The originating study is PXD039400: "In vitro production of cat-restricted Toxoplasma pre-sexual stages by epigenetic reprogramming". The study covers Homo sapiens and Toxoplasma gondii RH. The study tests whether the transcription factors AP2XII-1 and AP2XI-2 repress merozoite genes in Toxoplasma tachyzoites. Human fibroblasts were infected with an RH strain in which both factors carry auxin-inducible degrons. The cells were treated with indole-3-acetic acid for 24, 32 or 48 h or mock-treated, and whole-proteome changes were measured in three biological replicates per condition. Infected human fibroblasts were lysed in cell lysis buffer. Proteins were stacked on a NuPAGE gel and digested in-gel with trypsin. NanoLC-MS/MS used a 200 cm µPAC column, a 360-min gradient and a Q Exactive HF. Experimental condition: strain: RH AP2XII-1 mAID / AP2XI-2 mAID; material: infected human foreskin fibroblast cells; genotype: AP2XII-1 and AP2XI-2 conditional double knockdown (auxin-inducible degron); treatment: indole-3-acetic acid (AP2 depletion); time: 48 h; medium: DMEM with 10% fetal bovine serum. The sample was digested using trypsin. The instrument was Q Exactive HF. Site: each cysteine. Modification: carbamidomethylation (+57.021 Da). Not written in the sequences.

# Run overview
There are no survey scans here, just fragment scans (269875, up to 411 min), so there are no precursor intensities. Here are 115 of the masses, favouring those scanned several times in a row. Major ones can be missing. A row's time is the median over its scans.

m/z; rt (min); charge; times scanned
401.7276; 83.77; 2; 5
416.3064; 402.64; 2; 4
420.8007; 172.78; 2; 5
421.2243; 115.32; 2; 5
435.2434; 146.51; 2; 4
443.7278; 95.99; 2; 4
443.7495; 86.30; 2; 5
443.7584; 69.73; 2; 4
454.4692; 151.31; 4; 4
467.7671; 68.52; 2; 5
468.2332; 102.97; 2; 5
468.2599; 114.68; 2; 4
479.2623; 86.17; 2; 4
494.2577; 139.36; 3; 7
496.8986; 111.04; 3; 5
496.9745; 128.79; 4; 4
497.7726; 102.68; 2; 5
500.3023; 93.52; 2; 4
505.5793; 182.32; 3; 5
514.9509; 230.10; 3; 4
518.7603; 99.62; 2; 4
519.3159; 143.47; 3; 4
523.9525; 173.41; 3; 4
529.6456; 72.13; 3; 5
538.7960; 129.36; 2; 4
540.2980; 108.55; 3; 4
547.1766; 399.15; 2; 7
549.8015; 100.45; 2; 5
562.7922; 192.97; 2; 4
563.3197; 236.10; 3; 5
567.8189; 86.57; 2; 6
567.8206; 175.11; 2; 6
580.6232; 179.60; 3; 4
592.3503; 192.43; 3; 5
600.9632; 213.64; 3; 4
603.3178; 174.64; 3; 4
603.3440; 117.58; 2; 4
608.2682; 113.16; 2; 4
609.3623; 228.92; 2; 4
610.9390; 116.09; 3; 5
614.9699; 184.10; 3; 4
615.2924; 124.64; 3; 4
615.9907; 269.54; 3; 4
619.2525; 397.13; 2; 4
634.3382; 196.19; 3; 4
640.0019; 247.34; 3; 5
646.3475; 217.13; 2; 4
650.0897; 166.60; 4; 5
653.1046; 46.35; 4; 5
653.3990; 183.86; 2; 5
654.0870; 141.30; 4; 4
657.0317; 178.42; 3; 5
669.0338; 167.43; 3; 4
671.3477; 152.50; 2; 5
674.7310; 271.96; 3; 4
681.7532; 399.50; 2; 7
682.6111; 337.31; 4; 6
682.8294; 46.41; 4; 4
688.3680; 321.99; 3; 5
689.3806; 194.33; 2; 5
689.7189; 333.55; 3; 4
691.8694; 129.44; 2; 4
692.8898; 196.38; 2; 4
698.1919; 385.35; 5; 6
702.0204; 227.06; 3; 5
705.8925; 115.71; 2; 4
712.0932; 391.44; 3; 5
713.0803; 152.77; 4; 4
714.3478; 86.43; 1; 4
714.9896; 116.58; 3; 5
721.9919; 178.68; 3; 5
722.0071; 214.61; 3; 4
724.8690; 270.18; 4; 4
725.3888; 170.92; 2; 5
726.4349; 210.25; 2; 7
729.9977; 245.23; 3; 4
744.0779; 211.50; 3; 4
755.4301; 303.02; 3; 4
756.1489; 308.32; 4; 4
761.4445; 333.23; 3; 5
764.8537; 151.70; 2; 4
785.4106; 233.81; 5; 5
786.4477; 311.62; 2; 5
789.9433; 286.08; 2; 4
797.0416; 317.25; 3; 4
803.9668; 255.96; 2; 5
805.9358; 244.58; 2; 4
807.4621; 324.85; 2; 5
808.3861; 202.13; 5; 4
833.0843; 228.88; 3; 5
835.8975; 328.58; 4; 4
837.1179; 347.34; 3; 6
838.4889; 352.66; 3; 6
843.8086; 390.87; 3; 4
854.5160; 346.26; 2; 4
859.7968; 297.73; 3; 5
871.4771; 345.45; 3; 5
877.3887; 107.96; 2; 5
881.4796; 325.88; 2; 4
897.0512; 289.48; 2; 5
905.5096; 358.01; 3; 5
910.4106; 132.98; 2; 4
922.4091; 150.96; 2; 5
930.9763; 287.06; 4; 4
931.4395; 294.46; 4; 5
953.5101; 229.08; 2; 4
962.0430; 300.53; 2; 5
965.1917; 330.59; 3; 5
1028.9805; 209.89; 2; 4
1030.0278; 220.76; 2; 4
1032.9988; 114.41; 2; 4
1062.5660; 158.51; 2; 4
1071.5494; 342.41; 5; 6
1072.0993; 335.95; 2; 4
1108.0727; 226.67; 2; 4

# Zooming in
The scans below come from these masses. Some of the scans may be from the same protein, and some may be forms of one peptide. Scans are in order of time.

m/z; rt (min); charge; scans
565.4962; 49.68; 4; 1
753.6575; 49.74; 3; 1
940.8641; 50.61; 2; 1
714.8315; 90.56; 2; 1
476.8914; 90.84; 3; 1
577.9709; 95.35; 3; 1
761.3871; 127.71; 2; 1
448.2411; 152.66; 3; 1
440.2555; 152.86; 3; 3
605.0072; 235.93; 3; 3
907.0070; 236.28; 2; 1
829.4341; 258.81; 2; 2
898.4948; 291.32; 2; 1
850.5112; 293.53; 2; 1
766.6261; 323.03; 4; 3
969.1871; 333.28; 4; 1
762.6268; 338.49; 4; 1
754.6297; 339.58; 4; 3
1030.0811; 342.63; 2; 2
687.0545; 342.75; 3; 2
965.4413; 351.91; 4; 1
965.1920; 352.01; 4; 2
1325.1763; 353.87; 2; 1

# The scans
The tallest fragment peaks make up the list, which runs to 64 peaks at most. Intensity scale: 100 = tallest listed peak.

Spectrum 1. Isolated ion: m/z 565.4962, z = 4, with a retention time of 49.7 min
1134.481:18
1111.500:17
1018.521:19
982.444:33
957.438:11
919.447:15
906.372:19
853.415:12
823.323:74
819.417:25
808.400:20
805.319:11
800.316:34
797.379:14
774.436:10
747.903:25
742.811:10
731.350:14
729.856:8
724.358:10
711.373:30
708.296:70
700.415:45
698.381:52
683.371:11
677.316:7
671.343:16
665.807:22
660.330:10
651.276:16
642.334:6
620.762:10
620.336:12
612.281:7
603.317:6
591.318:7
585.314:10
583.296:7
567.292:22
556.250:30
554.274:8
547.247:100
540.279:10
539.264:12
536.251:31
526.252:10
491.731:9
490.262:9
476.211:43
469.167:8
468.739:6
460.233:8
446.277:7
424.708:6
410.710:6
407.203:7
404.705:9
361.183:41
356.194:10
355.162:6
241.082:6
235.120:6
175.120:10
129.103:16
Ranking: {"HLKTEDEEEEEDDLADGER": "99%"}
Protein: Splicing factor U2AF protein (TGVEG_308920, A0A125YHH9, Toxoplasma gondii)
Fragment ions:
547.247: y5
476.211: y4
361.183: y3
800.316: b13^2
982.444: b8
556.250: b9^2
1111.500: b9
853.415: b7
724.358: b6
742.811: b12^2
175.120: y1
660.330: y6
620.762: b10^2
491.731: b8^2
591.318: b5-H2O
Probable co-eluting peptide: VAKPVVEM[Oxidation]DGDEMTR, charge 3, m/z 564.94; its peaks: y4 536.251, y5 651.276, y6 708.296, y7 823.323

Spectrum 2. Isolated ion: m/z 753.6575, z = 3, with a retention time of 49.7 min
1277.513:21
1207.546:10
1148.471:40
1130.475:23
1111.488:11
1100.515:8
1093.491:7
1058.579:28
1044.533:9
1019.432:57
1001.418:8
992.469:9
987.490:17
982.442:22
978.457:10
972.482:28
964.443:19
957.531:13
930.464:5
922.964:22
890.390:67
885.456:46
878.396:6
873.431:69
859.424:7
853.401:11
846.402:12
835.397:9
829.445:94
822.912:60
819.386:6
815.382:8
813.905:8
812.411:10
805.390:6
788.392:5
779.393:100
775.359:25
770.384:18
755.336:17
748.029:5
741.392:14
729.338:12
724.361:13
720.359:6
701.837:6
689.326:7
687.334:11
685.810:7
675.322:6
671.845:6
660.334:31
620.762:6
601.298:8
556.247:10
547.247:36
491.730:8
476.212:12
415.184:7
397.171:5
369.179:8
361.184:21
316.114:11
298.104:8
Same neutral mass as scan 1, in a different charge state and at about the same time. Recurring here: scan 1's b8^2, b9, b9^2, b10^2, y3, y4, y5 and y6.
Ranking: {"HLKTEDEEEEEDDLADGER": "99%"}
Protein: Splicing factor U2AF protein (TGVEG_308920, A0A125YHH9, Toxoplasma gondii)
Fragment ions:
890.390: y8
1019.432: y9
1148.471: y10
547.247: y5
660.334: y6
775.359: y7
1130.475: y10-H2O
982.442: b8
1277.513: y11
361.184: y3
964.443: b8-H2O
724.361: b6
476.212: y4
1111.488: b9
853.401: b7
556.247: b9^2
835.397: b7-H2O
1001.418: y9-H2O
491.730: b8^2
1093.491: b9-H2O
620.762: b10^2
Probable co-eluting peptide: EGEVVTSPSDEATKPVEQQTK, charge 3, m/z 753.71; its peaks: b3 316.114, b4 415.184, y7 829.445, y8 957.531, y9 1058.579

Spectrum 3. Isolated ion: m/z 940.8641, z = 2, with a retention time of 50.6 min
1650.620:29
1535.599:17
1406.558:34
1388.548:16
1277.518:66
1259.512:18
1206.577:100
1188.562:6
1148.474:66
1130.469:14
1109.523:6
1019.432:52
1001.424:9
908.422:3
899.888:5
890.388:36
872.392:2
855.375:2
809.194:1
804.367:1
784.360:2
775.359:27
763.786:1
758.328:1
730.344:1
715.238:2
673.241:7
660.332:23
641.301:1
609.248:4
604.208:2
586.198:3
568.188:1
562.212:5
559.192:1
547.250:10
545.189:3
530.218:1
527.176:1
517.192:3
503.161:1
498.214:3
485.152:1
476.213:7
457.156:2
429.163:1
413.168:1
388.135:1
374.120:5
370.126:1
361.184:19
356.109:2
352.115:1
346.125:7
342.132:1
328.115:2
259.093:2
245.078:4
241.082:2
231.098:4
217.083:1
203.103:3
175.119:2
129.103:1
Against scan 2, the neutral mass is about 378.24 Da lighter. The peaks in common include that scan's y4, y5, y6, y7, y8, y9, y10 and y11. Shifted by that mass: scan 2's b6 to 346.125 (b3 here), b8 to 604.208 (b5 here).
Ranking: {"TEDEEEEEDDLADGER": "99%"}
Protein: Splicing factor U2AF protein (TGVEG_308920, A0A125YHH9, Toxoplasma gondii)
Fragment ions:
1277.518: y11
1148.474: y10
1019.432: y9
890.388: y8
1406.558: y12
1650.620: y14
775.359: y7
660.332: y6
361.184: y3
1259.512: y11-H2O
1535.599: y13
1388.548: y12-H2O
1130.469: y10-H2O
547.250: y5
1001.424: y9-H2O
346.125: b3
476.213: y4
374.120: EDE internal
245.078: ED internal
231.098: b2
203.103: a2
586.198: b5-H2O
259.093: EE internal
457.156: b4-H2O
356.109: EDE-H2O internal
604.208: b5
175.119: y1
328.115: b3-H2O
715.238: b6-H2O
241.082: EE-H2O internal
370.126: EEE-H2O internal
388.135: EEE internal
503.161: EDEE internal
758.328: y7-NH3
530.218: y5-NH3
217.083: ED-CO internal

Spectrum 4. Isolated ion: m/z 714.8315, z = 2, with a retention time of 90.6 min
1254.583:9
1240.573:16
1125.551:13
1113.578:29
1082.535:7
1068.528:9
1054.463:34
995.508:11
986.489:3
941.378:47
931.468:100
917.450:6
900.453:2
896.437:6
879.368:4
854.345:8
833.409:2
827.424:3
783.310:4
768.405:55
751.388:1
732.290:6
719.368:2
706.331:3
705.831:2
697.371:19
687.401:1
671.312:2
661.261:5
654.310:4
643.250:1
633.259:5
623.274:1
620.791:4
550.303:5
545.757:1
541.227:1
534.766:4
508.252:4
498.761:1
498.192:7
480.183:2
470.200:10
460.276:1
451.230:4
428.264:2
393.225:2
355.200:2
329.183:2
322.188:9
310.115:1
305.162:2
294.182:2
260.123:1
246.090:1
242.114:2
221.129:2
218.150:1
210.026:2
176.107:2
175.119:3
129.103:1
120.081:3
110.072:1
Ranking: {"STDGHYAFVEFR": "99%"}
Protein: Splicing factor U2AF protein (TGVEG_308920, A0A125YHH9, Toxoplasma gondii)
Fragment ions:
931.468: y7
768.405: y6
697.371: y5
1240.573: y10
1125.551: y9
470.200: a5
1068.528: y8
322.188: y2
498.192: b5
732.290: b7
550.303: y4
661.261: b6
534.766: y8^2
451.230: y3
620.791: y10^2
879.368: b8
706.331: precursor-H2O^2 M+1
120.081: imm(F)
175.119: y1
705.831: precursor-H2O^2
305.162: y2-NH3
480.183: b5-H2O
671.312: y11^2
310.115: DGH internal
643.250: b6-H2O
110.072: imm(H)

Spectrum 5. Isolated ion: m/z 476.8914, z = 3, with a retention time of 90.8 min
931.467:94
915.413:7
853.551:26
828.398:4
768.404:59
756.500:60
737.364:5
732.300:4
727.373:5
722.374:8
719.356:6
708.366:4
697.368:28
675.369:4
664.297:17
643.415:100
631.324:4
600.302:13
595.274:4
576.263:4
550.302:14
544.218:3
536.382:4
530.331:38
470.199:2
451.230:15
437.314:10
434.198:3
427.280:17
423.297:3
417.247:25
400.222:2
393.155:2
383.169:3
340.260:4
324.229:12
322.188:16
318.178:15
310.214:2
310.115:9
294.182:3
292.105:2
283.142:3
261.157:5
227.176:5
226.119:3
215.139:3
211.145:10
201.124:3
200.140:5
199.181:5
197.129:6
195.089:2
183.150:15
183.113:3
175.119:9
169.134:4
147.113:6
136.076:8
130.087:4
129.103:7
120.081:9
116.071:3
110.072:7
The same neutral mass as scan 4, at another charge and at about the same time. The peaks in common include scan 4's b7, y1, y2, y3, y4, y5, y6 and y7.
Ranking: {"STDGHYAFVEFR": "99%"}
Protein: Splicing factor U2AF protein (TGVEG_308920, A0A125YHH9, Toxoplasma gondii)
Fragment ions:
931.467: y7
768.404: y6
697.368: y5
322.188: y2
451.230: y3
550.302: y4
310.115: DGH internal
120.081: imm(F)
175.119: y1
136.076: imm(Y)
110.072: imm(H)
732.300: b7
226.119: y3^2

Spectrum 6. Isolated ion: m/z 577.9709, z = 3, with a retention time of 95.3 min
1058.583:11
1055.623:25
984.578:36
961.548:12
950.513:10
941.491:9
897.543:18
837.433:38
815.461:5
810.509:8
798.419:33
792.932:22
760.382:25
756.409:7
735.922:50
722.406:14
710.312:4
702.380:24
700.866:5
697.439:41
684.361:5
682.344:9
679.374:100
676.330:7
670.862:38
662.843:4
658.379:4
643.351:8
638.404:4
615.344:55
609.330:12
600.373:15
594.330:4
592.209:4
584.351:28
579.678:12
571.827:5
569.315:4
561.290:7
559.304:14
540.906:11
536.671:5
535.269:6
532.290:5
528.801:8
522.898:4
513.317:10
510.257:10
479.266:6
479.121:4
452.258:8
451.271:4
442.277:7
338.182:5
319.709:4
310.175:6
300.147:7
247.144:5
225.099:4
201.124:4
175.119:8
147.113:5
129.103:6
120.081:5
Ranking: {"M[Oxidation]NIQSLLRPQVCTR": "99%"}
Protein: Splicing factor U2AF protein (TGVEG_308920, A0A125YHH9, Toxoplasma gondii)
Fragment ions:
679.374: y11^2
615.344: y10^2
735.922: y12^2
670.862: y11-NH3^2
798.419: b7-H2O
760.382: y6
792.932: y13^2
175.119: y1
535.269: y4
571.827: y9^2
Probable co-eluting peptide: DSLDIVAEYK, charge 2, m/z 576.79; its peaks: y1 147.113, y2 310.175, y4 510.257, y5 609.330, y6 722.406, y7 837.433

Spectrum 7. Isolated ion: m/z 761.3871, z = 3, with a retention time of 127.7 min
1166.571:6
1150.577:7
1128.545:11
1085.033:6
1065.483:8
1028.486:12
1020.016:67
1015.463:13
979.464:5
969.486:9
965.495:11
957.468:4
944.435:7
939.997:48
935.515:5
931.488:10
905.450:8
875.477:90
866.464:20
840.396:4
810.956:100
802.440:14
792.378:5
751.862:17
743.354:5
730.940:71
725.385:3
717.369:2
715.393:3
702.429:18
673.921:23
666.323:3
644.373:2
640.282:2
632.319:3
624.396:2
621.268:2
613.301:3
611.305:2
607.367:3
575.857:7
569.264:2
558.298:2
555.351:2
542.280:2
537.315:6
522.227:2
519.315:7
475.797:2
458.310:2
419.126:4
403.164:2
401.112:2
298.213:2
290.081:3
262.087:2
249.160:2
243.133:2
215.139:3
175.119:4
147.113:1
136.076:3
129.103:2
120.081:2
Ranking: {"LECEECGGPVLSVNIPRPVR selected as M+1": "99%"}
Protein: Splicing factor U2AF protein (TGVEG_308920, A0A125YHH9, Toxoplasma gondii)
Fragment ions:
810.956: y15^2
875.477: y16^2
730.940: y14^2
1020.016: y18^2
939.997: y17^2
673.921: y12^2
866.464: y16-H2O^2
702.429: y13^2
802.440: y15-NH3^2
931.488: y17-NH3^2
575.857: y10^2
519.315: y9^2
419.126: ECE internal
175.119: y1
607.367: y5-NH3
290.081: EC internal
215.139: a2
243.133: b2
401.112: ECE-H2O internal
262.087: EC-CO internal
475.797: y8^2
624.396: y5
403.164: b3

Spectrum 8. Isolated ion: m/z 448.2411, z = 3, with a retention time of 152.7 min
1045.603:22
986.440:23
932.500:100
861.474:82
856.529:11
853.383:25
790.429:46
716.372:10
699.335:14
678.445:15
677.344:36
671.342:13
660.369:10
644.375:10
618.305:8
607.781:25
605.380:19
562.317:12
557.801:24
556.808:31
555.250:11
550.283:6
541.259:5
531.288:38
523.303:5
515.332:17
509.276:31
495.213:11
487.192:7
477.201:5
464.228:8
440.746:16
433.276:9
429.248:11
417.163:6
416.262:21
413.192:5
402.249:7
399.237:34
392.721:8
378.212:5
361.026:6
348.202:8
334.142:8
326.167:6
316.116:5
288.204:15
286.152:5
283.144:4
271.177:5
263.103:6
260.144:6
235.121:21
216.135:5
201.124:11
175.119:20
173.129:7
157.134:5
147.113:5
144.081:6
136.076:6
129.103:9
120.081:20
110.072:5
Ranking: not identified

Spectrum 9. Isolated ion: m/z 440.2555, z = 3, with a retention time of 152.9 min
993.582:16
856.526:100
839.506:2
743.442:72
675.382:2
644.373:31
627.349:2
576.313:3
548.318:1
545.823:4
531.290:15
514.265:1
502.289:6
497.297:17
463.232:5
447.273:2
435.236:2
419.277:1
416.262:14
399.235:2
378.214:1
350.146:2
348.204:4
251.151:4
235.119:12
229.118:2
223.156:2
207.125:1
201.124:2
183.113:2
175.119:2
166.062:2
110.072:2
Ranking: {"LDPHLVLDQLR": "99%"}
Protein: Myosin-9 (MYH9, P35579, Homo sapiens) (or a close relative)
Fragment ions:
856.526: y7
743.442: y6
644.373: y5
497.297: y8^2
993.582: y8
531.290: y4
416.262: y3
235.119: PH internal
463.232: b4
545.823: y9^2
251.151: HL internal
348.204: PHL internal
576.313: b5
201.124: a2
350.146: DPH internal
399.235: y3-NH3
839.506: y7-NH3
223.156: HL-CO internal
675.382: b6
447.273: PHLV internal
435.236: a4
229.118: b2
627.349: y5-NH3
175.119: y1
110.072: imm(H)
207.125: PH-CO internal
548.318: a5
514.265: y4-NH3

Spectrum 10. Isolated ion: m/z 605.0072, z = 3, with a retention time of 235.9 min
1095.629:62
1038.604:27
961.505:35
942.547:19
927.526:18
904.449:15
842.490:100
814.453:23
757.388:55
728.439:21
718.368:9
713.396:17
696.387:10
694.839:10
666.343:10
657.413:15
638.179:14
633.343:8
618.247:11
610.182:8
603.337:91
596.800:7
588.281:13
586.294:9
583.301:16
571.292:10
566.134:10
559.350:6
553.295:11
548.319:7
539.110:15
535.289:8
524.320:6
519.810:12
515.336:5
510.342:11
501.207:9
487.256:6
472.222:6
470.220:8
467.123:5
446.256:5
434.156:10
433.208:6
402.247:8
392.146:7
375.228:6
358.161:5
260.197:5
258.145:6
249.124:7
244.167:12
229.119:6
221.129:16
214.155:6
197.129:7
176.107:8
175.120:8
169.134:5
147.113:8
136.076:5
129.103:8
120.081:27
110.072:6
Ranking: {"QLVETFGPVNAFHLLK": "99%"}
Protein: Splicing factor U2AF protein (TGVEG_308920, A0A125YHH9, Toxoplasma gondii)
Fragment ions:
842.490: y7
1095.629: y10
757.388: b7-H2O
1038.604: y9
120.081: imm(F)
728.439: y6
221.129: TF-CO internal
657.413: y5
519.810: y9^2
510.342: y4
553.295: b5-H2O
718.368: b6
129.103: y1-H2O
147.113: y1
197.129: PV internal
548.319: y10^2
249.124: TF internal
229.119: VE internal
110.072: imm(H)
214.155: a2
260.197: y2
169.134: PV-CO internal

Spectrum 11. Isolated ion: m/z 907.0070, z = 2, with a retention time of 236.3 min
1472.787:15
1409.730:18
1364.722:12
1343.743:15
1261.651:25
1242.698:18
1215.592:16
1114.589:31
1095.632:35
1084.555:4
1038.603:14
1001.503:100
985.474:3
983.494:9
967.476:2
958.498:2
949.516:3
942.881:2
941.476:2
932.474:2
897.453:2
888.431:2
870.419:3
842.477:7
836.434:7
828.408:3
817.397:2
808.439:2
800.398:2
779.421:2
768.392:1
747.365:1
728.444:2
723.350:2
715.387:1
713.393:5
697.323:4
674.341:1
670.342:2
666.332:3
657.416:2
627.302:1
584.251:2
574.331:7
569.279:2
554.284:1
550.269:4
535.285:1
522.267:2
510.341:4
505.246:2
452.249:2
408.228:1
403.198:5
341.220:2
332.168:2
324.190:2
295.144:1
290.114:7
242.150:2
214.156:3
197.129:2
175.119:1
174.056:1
Same neutral mass as scan 10, in a different charge state and at about the same time. The peaks in common include scan 10's y4, y5, y6, y7, y9 and y10.
Ranking: {"QLVETFGPVNAFHLLK": "99%"}
Protein: Splicing factor U2AF protein (TGVEG_308920, A0A125YHH9, Toxoplasma gondii)
Fragment ions:
1095.632: y10
1242.698: y11
1343.743: y12
1472.787: y13
1038.603: y9
842.477: y7
403.198: TFGP internal
510.341: y4
214.156: a2
666.332: PVNAFH internal
242.150: b2
341.220: b3
452.249: b4-H2O
324.190: b3-NH3
728.444: y6
657.416: y5
768.392: b14-H2O^2
554.284: b5-NH3

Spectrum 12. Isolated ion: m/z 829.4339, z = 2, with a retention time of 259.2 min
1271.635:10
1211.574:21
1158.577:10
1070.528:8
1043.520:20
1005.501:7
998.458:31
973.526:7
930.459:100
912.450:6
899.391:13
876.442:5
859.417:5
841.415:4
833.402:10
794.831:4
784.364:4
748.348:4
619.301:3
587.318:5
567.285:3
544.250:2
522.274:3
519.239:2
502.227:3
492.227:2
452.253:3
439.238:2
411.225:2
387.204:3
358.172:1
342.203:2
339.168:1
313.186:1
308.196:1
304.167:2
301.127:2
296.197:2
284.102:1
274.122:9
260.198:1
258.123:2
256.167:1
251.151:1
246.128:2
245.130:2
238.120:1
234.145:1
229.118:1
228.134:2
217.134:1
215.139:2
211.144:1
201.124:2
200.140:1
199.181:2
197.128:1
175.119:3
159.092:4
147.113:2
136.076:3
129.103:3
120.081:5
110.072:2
Ranking: {"LCILDLPPLMSEEK": "99%"}
Protein: Splicing factor U2AF protein (TGVEG_308920, A0A125YHH9, Toxoplasma gondii)
Fragment ions:
930.459: y8
1158.577: y10
1271.635: y11
833.402: y7
274.122: b2
912.450: y8-H2O
387.204: b3
522.274: y9^2
129.103: y1-H2O
246.128: a2
342.203: ILD internal
492.227: y4
439.238: PPLM internal
147.113: y1
201.124: LD-CO internal
245.130: LM internal
211.144: LP internal
229.118: LD internal
217.134: LM-CO internal
308.196: LPP internal

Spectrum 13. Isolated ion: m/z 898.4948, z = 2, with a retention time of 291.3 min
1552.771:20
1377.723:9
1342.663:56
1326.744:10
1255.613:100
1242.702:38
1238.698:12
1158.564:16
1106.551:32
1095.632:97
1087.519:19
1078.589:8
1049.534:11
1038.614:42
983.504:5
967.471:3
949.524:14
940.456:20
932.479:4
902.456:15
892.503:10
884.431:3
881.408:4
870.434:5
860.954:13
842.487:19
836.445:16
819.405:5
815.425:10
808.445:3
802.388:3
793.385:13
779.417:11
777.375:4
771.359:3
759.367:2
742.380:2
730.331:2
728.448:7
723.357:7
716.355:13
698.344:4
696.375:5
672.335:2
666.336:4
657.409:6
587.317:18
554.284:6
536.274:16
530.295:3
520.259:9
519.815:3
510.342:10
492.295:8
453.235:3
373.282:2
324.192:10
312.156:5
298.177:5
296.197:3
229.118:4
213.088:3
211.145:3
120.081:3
Relative to scan 11, this peptide measures about 17.02 Da lighter. Recurring here: scan 11's y4, y5, y6, y7, y9, y10 and y11. Shifted by that mass: scan 11's b3 to 324.192.
Ranking: {"[Gln->pyro-Glu]-QLVETFGPVNAFHLLK": "99%"}
Protein: Splicing factor U2AF protein (TGVEG_308920, A0A125YHH9, Toxoplasma gondii)
Fragment ions:
1095.632: y10
1038.614: y9
1242.702: y11
842.487: y7
536.274: b5-H2O
510.342: y4
324.192: b3
728.448: y6
554.284: b5
657.409: y5
666.336: PVNAFH internal
296.197: a3
453.235: b4
519.815: y9^2
120.081: imm(F)
373.282: y3
Probable co-eluting peptide: SADFVVEAIGDDVGTLGFSVEGPSQAK, charge 3, m/z 899.11; its peaks: y5 530.295, y6 587.317, y7 716.355, y8 815.425, y9 902.456, b9 932.479, y10 1049.534, y11 1106.551

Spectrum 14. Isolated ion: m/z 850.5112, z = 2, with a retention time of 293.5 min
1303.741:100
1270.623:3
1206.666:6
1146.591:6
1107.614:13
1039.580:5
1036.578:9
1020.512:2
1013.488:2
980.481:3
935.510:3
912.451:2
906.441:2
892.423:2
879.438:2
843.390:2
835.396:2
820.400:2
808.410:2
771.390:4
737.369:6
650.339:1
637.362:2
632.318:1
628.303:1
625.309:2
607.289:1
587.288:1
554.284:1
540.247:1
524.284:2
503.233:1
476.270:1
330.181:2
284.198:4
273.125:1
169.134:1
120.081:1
Ranking: {"GLLLPVATNALLYSVR": "90%"}
Protein: AP2 domain transcription factor AP2X-1 (TGVEG_227900, V4ZKE7, Toxoplasma gondii)
Fragment ions:
1303.741: y12
1107.614: y10
1036.578: y9
1206.666: y11
284.198: b3
637.362: y5
524.284: y4

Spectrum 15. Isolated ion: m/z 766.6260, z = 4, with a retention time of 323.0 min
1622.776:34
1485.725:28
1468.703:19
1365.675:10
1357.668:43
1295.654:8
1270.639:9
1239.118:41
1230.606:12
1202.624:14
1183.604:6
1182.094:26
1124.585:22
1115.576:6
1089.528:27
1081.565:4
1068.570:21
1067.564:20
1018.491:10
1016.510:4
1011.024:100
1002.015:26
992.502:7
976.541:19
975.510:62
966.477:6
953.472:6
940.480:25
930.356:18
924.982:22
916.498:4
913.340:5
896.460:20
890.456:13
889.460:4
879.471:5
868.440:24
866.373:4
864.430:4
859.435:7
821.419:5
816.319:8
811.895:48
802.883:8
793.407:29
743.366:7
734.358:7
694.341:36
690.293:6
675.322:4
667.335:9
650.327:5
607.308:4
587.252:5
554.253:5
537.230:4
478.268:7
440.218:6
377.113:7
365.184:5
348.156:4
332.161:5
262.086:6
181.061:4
Ranking: {"NM[Oxidation]DPLNDNIATLLHQSSDKFVSELW[Dioxidation]K": "90%"}
Protein: Myosin-9 (MYH9, P35579, Homo sapiens)
Fragment ions:
1011.024: y17^2
975.510: y16^2
811.895: y13^2
1357.668: y11
1239.118: y21^2
694.341: y5
1622.776: y13
793.407: y6
1485.725: y12
1002.015: y17-H2O^2
1182.094: y20^2
940.480: y7
868.440: y14^2
924.982: y15^2
1124.585: y19^2
1068.570: y8
896.460: y23^3
1067.564: y18^2
1468.703: y12-NH3
930.356: b8
1230.606: y21-NH3^2
1270.639: y10
816.319: b7
1295.654: y22^2
802.883: y13-H2O^2
743.366: y12^2
734.358: y12-H2O^2
859.435: y14-H2O^2
478.268: y3
377.113: b3
262.086: b2
1115.576: y19-H2O^2
440.218: DPLN internal
1183.604: y9
913.340: b8-NH3
332.161: LW[Dioxidation] internal
365.184: y2
587.252: b5
607.308: y4
348.156: y2-NH3

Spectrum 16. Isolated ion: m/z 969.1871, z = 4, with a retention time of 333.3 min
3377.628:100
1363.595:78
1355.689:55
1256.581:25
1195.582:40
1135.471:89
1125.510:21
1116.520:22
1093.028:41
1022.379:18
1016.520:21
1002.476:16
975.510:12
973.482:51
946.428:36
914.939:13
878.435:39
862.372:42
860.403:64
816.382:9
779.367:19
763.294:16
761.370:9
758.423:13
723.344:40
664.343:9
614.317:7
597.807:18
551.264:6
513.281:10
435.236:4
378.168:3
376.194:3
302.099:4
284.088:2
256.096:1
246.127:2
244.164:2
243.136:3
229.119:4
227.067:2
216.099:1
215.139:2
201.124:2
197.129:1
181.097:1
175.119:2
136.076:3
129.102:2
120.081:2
Ranking: {"KDDGSEMVCIVEYVDLESQEQAM[Oxidation]DILHSNSPYR": "90%"}
Protein: Splicing factor U2AF protein (TGVEG_308920, A0A125YHH9, Toxoplasma gondii)
Fragment ions:
1135.471: b10
1363.595: b12
860.403: y7
973.482: y8
862.372: b8
723.344: y6
946.428: y16^2
1022.379: b9
763.294: b7
229.119: VE internal
435.236: y3
243.136: LE internal
136.076: imm(Y)
378.168: YVD internal
175.119: y1
215.139: LE-CO internal
201.124: VE-CO internal
216.099: SQ internal

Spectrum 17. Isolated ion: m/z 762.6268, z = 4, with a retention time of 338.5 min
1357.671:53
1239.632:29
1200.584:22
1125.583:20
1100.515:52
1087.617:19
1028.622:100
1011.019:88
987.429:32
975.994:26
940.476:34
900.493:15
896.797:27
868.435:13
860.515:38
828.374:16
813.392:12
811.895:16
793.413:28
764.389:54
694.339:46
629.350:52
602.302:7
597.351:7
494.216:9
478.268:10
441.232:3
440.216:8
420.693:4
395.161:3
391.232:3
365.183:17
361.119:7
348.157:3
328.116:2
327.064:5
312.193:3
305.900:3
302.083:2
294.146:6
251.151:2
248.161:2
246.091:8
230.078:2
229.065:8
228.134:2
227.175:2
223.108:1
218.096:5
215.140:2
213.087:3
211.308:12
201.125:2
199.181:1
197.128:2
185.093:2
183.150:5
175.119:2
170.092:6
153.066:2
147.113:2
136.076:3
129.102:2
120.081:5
Ranking: {"NMDPLNDNIATLLHQSSDKFVSELW[Dioxidation]K": "40%", "none of these": "60%"}
Protein: Myosin-9 (MYH9, P35579, Homo sapiens), if the peptide is right
Fragment ions:
1011.019: y17^2
1357.671: y11
694.339: y5
940.476: y7
793.413: y6
365.183: y2
811.895: y13^2
868.435: y14^2
478.268: y3
440.216: DPLN internal
246.091: b2
229.065: b2-NH3
361.119: b3
218.096: a2
120.081: imm(F)
348.157: y2-NH3
129.102: y1-H2O
147.113: y1

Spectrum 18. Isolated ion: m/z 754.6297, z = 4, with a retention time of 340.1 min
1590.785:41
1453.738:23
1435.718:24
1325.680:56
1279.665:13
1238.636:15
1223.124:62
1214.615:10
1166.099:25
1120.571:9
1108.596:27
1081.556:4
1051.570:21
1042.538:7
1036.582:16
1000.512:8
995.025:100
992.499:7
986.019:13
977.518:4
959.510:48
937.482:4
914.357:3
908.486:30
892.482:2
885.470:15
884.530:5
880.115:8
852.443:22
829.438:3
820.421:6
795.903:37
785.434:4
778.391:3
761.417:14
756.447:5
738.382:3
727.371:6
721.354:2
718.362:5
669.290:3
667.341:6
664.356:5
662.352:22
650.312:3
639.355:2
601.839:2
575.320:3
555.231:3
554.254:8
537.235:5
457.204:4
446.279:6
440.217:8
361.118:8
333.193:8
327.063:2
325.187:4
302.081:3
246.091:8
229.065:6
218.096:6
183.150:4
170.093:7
Ranking: {"NMDPLNDNIATLLHQSSDKFVSELWK": "99%"}
Protein: Myosin-9 (MYH9, P35579, Homo sapiens)
Fragment ions:
995.025: y17^2
1223.124: y21^2
1325.680: y11
959.510: y16^2
1590.785: y13
795.903: y13^2
908.486: y7
1108.596: y19^2
1166.099: y20^2
1435.718: y12-H2O
1453.738: y12
852.443: y14^2
662.352: y5
1051.570: y18^2
1036.582: y8
1238.636: y10
761.417: y6
986.019: y17-H2O^2
1279.665: y22^2
1214.615: y21-NH3^2
440.217: DPLN internal
246.091: b2
361.118: b3
333.193: y2
554.254: PLNDN internal
667.341: PLNDNI internal
218.096: a2
229.065: b2-NH3
727.371: y12^2
446.279: y3
718.362: y12-H2O^2
325.187: PLN internal
457.204: LNDN internal
575.320: y4
914.357: b8

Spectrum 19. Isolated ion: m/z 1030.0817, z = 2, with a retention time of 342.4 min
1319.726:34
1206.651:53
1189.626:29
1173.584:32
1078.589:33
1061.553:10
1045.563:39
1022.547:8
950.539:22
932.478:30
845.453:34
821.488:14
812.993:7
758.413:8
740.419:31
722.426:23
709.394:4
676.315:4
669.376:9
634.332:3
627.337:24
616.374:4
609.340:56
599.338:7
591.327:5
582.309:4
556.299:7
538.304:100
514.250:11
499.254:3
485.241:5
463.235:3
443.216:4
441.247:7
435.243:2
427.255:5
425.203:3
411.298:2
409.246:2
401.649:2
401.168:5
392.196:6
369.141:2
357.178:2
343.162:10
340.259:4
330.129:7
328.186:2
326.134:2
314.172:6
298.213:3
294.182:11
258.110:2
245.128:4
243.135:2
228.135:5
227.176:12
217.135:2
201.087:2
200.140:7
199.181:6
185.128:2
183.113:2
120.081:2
Ranking: {"ILLAEEAIQQEVIAPFFK": "99%"}
Protein: Splicing factor U2AF protein (TGVEG_308920, A0A125YHH9, Toxoplasma gondii)
Fragment ions:
538.304: y4
609.340: y5
1206.651: y10
1319.726: y11
1078.589: y9
740.419: b7
1189.626: y10-NH3
722.426: y6
950.539: y8
821.488: y7
227.176: b2
294.182: y2
1061.553: y9-NH3
669.376: b6
441.247: y3
330.129: AEE internal
392.196: PFF internal
199.181: a2
314.172: LAE internal
427.255: LLAE internal
401.168: AEEA internal
340.259: b3
443.216: LAEE internal
245.128: PF internal
298.213: LLA internal
499.254: IQQE internal
463.235: APFF internal
357.178: QEV internal
411.298: b4
201.087: AE internal
185.128: LA internal
258.110: QE internal
217.135: PF-CO internal
120.081: imm(F)

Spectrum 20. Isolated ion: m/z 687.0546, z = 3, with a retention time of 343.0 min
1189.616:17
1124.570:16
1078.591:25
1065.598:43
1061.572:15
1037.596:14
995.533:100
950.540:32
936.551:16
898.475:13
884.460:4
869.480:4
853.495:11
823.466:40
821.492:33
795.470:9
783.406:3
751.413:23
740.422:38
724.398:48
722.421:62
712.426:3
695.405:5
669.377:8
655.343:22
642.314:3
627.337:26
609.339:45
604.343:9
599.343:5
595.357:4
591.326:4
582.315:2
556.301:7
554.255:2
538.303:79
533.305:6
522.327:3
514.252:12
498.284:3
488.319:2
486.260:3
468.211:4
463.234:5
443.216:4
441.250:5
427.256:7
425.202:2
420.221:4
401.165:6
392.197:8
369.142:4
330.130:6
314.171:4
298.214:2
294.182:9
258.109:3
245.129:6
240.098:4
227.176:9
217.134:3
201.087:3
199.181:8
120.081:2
Same neutral mass as scan 19, in a different charge state. Shared peaks include that scan's y2, y3, y4, y5, y6, y7, y8 and y9.
Ranking: {"ILLAEEAIQQEVIAPFFK": "99%"}
Protein: Splicing factor U2AF protein (TGVEG_308920, A0A125YHH9, Toxoplasma gondii)
Fragment ions:
538.303: y4
722.421: y6
609.339: y5
740.422: b7
821.492: y7
950.540: y8
1078.591: y9
751.413: y13-H2O^2
1189.616: y10-NH3
1061.572: y9-NH3
853.495: b8
294.182: y2
227.176: b2
392.197: PFF internal
199.181: a2
669.377: b6
427.256: LLAE internal
330.130: AEE internal
245.129: PF internal
401.165: AEEA internal
441.250: y3
463.234: APFF internal
443.216: LAEE internal
314.171: LAE internal
240.098: QE-H2O internal
217.134: PF-CO internal
258.109: QE internal
522.327: b5-H2O
712.426: a7
201.087: AE internal
298.214: LLA internal
120.081: imm(F)
Probable co-eluting peptide: REPLVEVLEPFFALSASR, charge 3, m/z 687.38; its peaks: y4 420.221, y5 533.305, b5 595.357, y6 604.343, b6 724.398, b7 823.466, y8 898.475, b8 936.551, y9 995.533, b9 1065.598, y10 1124.570

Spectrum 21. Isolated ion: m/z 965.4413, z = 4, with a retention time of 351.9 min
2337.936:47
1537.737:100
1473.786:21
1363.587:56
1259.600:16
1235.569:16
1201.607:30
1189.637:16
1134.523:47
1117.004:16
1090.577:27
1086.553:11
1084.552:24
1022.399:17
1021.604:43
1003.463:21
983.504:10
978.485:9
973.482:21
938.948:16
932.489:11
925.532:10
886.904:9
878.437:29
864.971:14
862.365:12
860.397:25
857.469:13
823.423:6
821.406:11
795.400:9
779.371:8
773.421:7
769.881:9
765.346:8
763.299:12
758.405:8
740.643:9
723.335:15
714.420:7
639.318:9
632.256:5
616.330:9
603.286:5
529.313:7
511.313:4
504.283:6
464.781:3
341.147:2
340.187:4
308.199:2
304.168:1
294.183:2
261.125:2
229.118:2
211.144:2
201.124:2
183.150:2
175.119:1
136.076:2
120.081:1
Ranking: {"KDDGSEMVCIVEYVDLESQEQAMDILHSNSPYR selected as M+1": "85%", "none of these": "15%"}
Protein: Splicing factor U2AF protein (TGVEG_308920, A0A125YHH9, Toxoplasma gondii)
Fragment ions:
1363.587: b12
1201.607: y10
860.397: y7
973.482: y8
1022.399: b9
1117.004: y19^2
723.335: y6
763.299: b7
862.365: b8
1086.553: y9
632.256: b6
136.076: imm(Y)
341.147: b3-H2O
175.119: y1

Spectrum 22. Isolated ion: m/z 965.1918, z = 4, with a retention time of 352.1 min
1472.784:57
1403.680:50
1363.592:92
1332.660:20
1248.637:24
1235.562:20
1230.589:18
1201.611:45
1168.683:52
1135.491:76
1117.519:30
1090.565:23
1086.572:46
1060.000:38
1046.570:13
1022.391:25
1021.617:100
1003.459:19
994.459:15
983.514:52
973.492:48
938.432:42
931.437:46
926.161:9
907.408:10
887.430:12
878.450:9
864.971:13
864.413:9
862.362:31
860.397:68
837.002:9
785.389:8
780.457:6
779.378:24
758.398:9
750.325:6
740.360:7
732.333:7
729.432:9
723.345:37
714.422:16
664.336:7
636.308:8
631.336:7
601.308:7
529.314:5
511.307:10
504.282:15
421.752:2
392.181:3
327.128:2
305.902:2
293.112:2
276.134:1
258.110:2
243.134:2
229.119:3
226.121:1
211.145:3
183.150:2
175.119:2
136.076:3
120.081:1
Relative to scan 16, the neutral mass is about 15.98 Da lighter. The peaks in common include scan 16's b8, b9, b10, b12, y1, y6, y7 and y8. Shifted by that mass, divided by the ion's charge: that scan's y16^2 to 938.432.
Ranking: {"KDDGSEMVCIVEYVDLESQEQAMDILHSNSPYR": "90%"}
Protein: Splicing factor U2AF protein (TGVEG_308920, A0A125YHH9, Toxoplasma gondii)
Fragment ions:
1363.592: b12
1135.491: b10
860.397: y7
1403.680: y12
973.492: y8
1086.572: y9
1201.611: y10
938.432: y16^2
723.345: y6
862.362: b8
1022.391: b9
1332.660: y11
994.459: y17-NH3^2
636.308: y5
601.308: y10^2
136.076: imm(Y)
392.181: VEY internal
229.119: VE internal
258.110: QE internal
175.119: y1
243.134: LE internal
293.112: EY internal
226.121: b2-H2O

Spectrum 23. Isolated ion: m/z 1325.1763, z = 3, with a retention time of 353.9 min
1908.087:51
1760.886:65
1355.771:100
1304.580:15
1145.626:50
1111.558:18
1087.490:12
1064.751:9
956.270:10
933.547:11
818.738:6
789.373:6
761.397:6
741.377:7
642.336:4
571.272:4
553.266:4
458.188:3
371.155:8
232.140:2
Ranking: not identified

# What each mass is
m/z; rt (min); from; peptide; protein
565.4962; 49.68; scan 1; HLKTEDEEEEEDDLADGER; Splicing factor U2AF protein (A0A125YHH9)
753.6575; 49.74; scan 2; HLKTEDEEEEEDDLADGER; Splicing factor U2AF protein (A0A125YHH9)
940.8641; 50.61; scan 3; TEDEEEEEDDLADGER; Splicing factor U2AF protein (A0A125YHH9)
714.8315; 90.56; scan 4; STDGHYAFVEFR; Splicing factor U2AF protein (A0A125YHH9)
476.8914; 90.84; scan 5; STDGHYAFVEFR; Splicing factor U2AF protein (A0A125YHH9)
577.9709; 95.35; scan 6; M[Oxidation]NIQSLLRPQVCTR; Splicing factor U2AF protein (A0A125YHH9)
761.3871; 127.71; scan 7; LECEECGGPVLSVNIPRPVR selected as M+1; Splicing factor U2AF protein (A0A125YHH9)
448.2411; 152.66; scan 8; no label; -
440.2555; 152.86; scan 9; LDPHLVLDQLR; MYH9 (or a close relative)
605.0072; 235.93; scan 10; QLVETFGPVNAFHLLK; Splicing factor U2AF protein (A0A125YHH9)
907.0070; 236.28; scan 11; QLVETFGPVNAFHLLK; Splicing factor U2AF protein (A0A125YHH9)
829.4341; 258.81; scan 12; LCILDLPPLMSEEK; Splicing factor U2AF protein (A0A125YHH9)
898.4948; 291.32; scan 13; [Gln->pyro-Glu]-QLVETFGPVNAFHLLK; Splicing factor U2AF protein (A0A125YHH9)
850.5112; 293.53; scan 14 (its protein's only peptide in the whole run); GLLLPVATNALLYSVR; AP2 domain transcription factor AP2X-1 (V4ZKE7) (rests on one peptide)
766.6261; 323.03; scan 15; NM[Oxidation]DPLNDNIATLLHQSSDKFVSELW[Dioxidation]K; MYH9
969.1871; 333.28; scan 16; KDDGSEMVCIVEYVDLESQEQAM[Oxidation]DILHSNSPYR; Splicing factor U2AF protein (A0A125YHH9)
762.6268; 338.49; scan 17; NMDPLNDNIATLLHQSSDKFVSELW[Dioxidation]K (only a guess); MYH9, if the peptide is right
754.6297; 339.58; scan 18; NMDPLNDNIATLLHQSSDKFVSELWK; MYH9
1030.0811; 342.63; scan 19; ILLAEEAIQQEVIAPFFK; Splicing factor U2AF protein (A0A125YHH9)
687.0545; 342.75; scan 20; ILLAEEAIQQEVIAPFFK; Splicing factor U2AF protein (A0A125YHH9)
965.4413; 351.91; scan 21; KDDGSEMVCIVEYVDLESQEQAMDILHSNSPYR selected as M+1; Splicing factor U2AF protein (A0A125YHH9)
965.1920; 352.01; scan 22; KDDGSEMVCIVEYVDLESQEQAMDILHSNSPYR; Splicing factor U2AF protein (A0A125YHH9)
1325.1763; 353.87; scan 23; no label; -

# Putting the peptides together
- Scans 1, 2, 3, 4, 5, 6, 7, 10, 11, 12, 13, 16, 19, 20, 21 and 22: 9 peptides of Splicing factor U2AF protein (TGVEG_308920, A0A125YHH9, Toxoplasma gondii). These scans cover residues 222-233, 371-384, 387-453, 459-491 and 519-538 of its 770 residues.
- Scans 9, 15 and 18: 2 peptides of Myosin-9 (MYH9, P35579, Homo sapiens). These scans cover residues 588-613 and 683-693 of its 1960 residues. 1 of the peptides could also come from a close relative. Scan 17 may belong here too.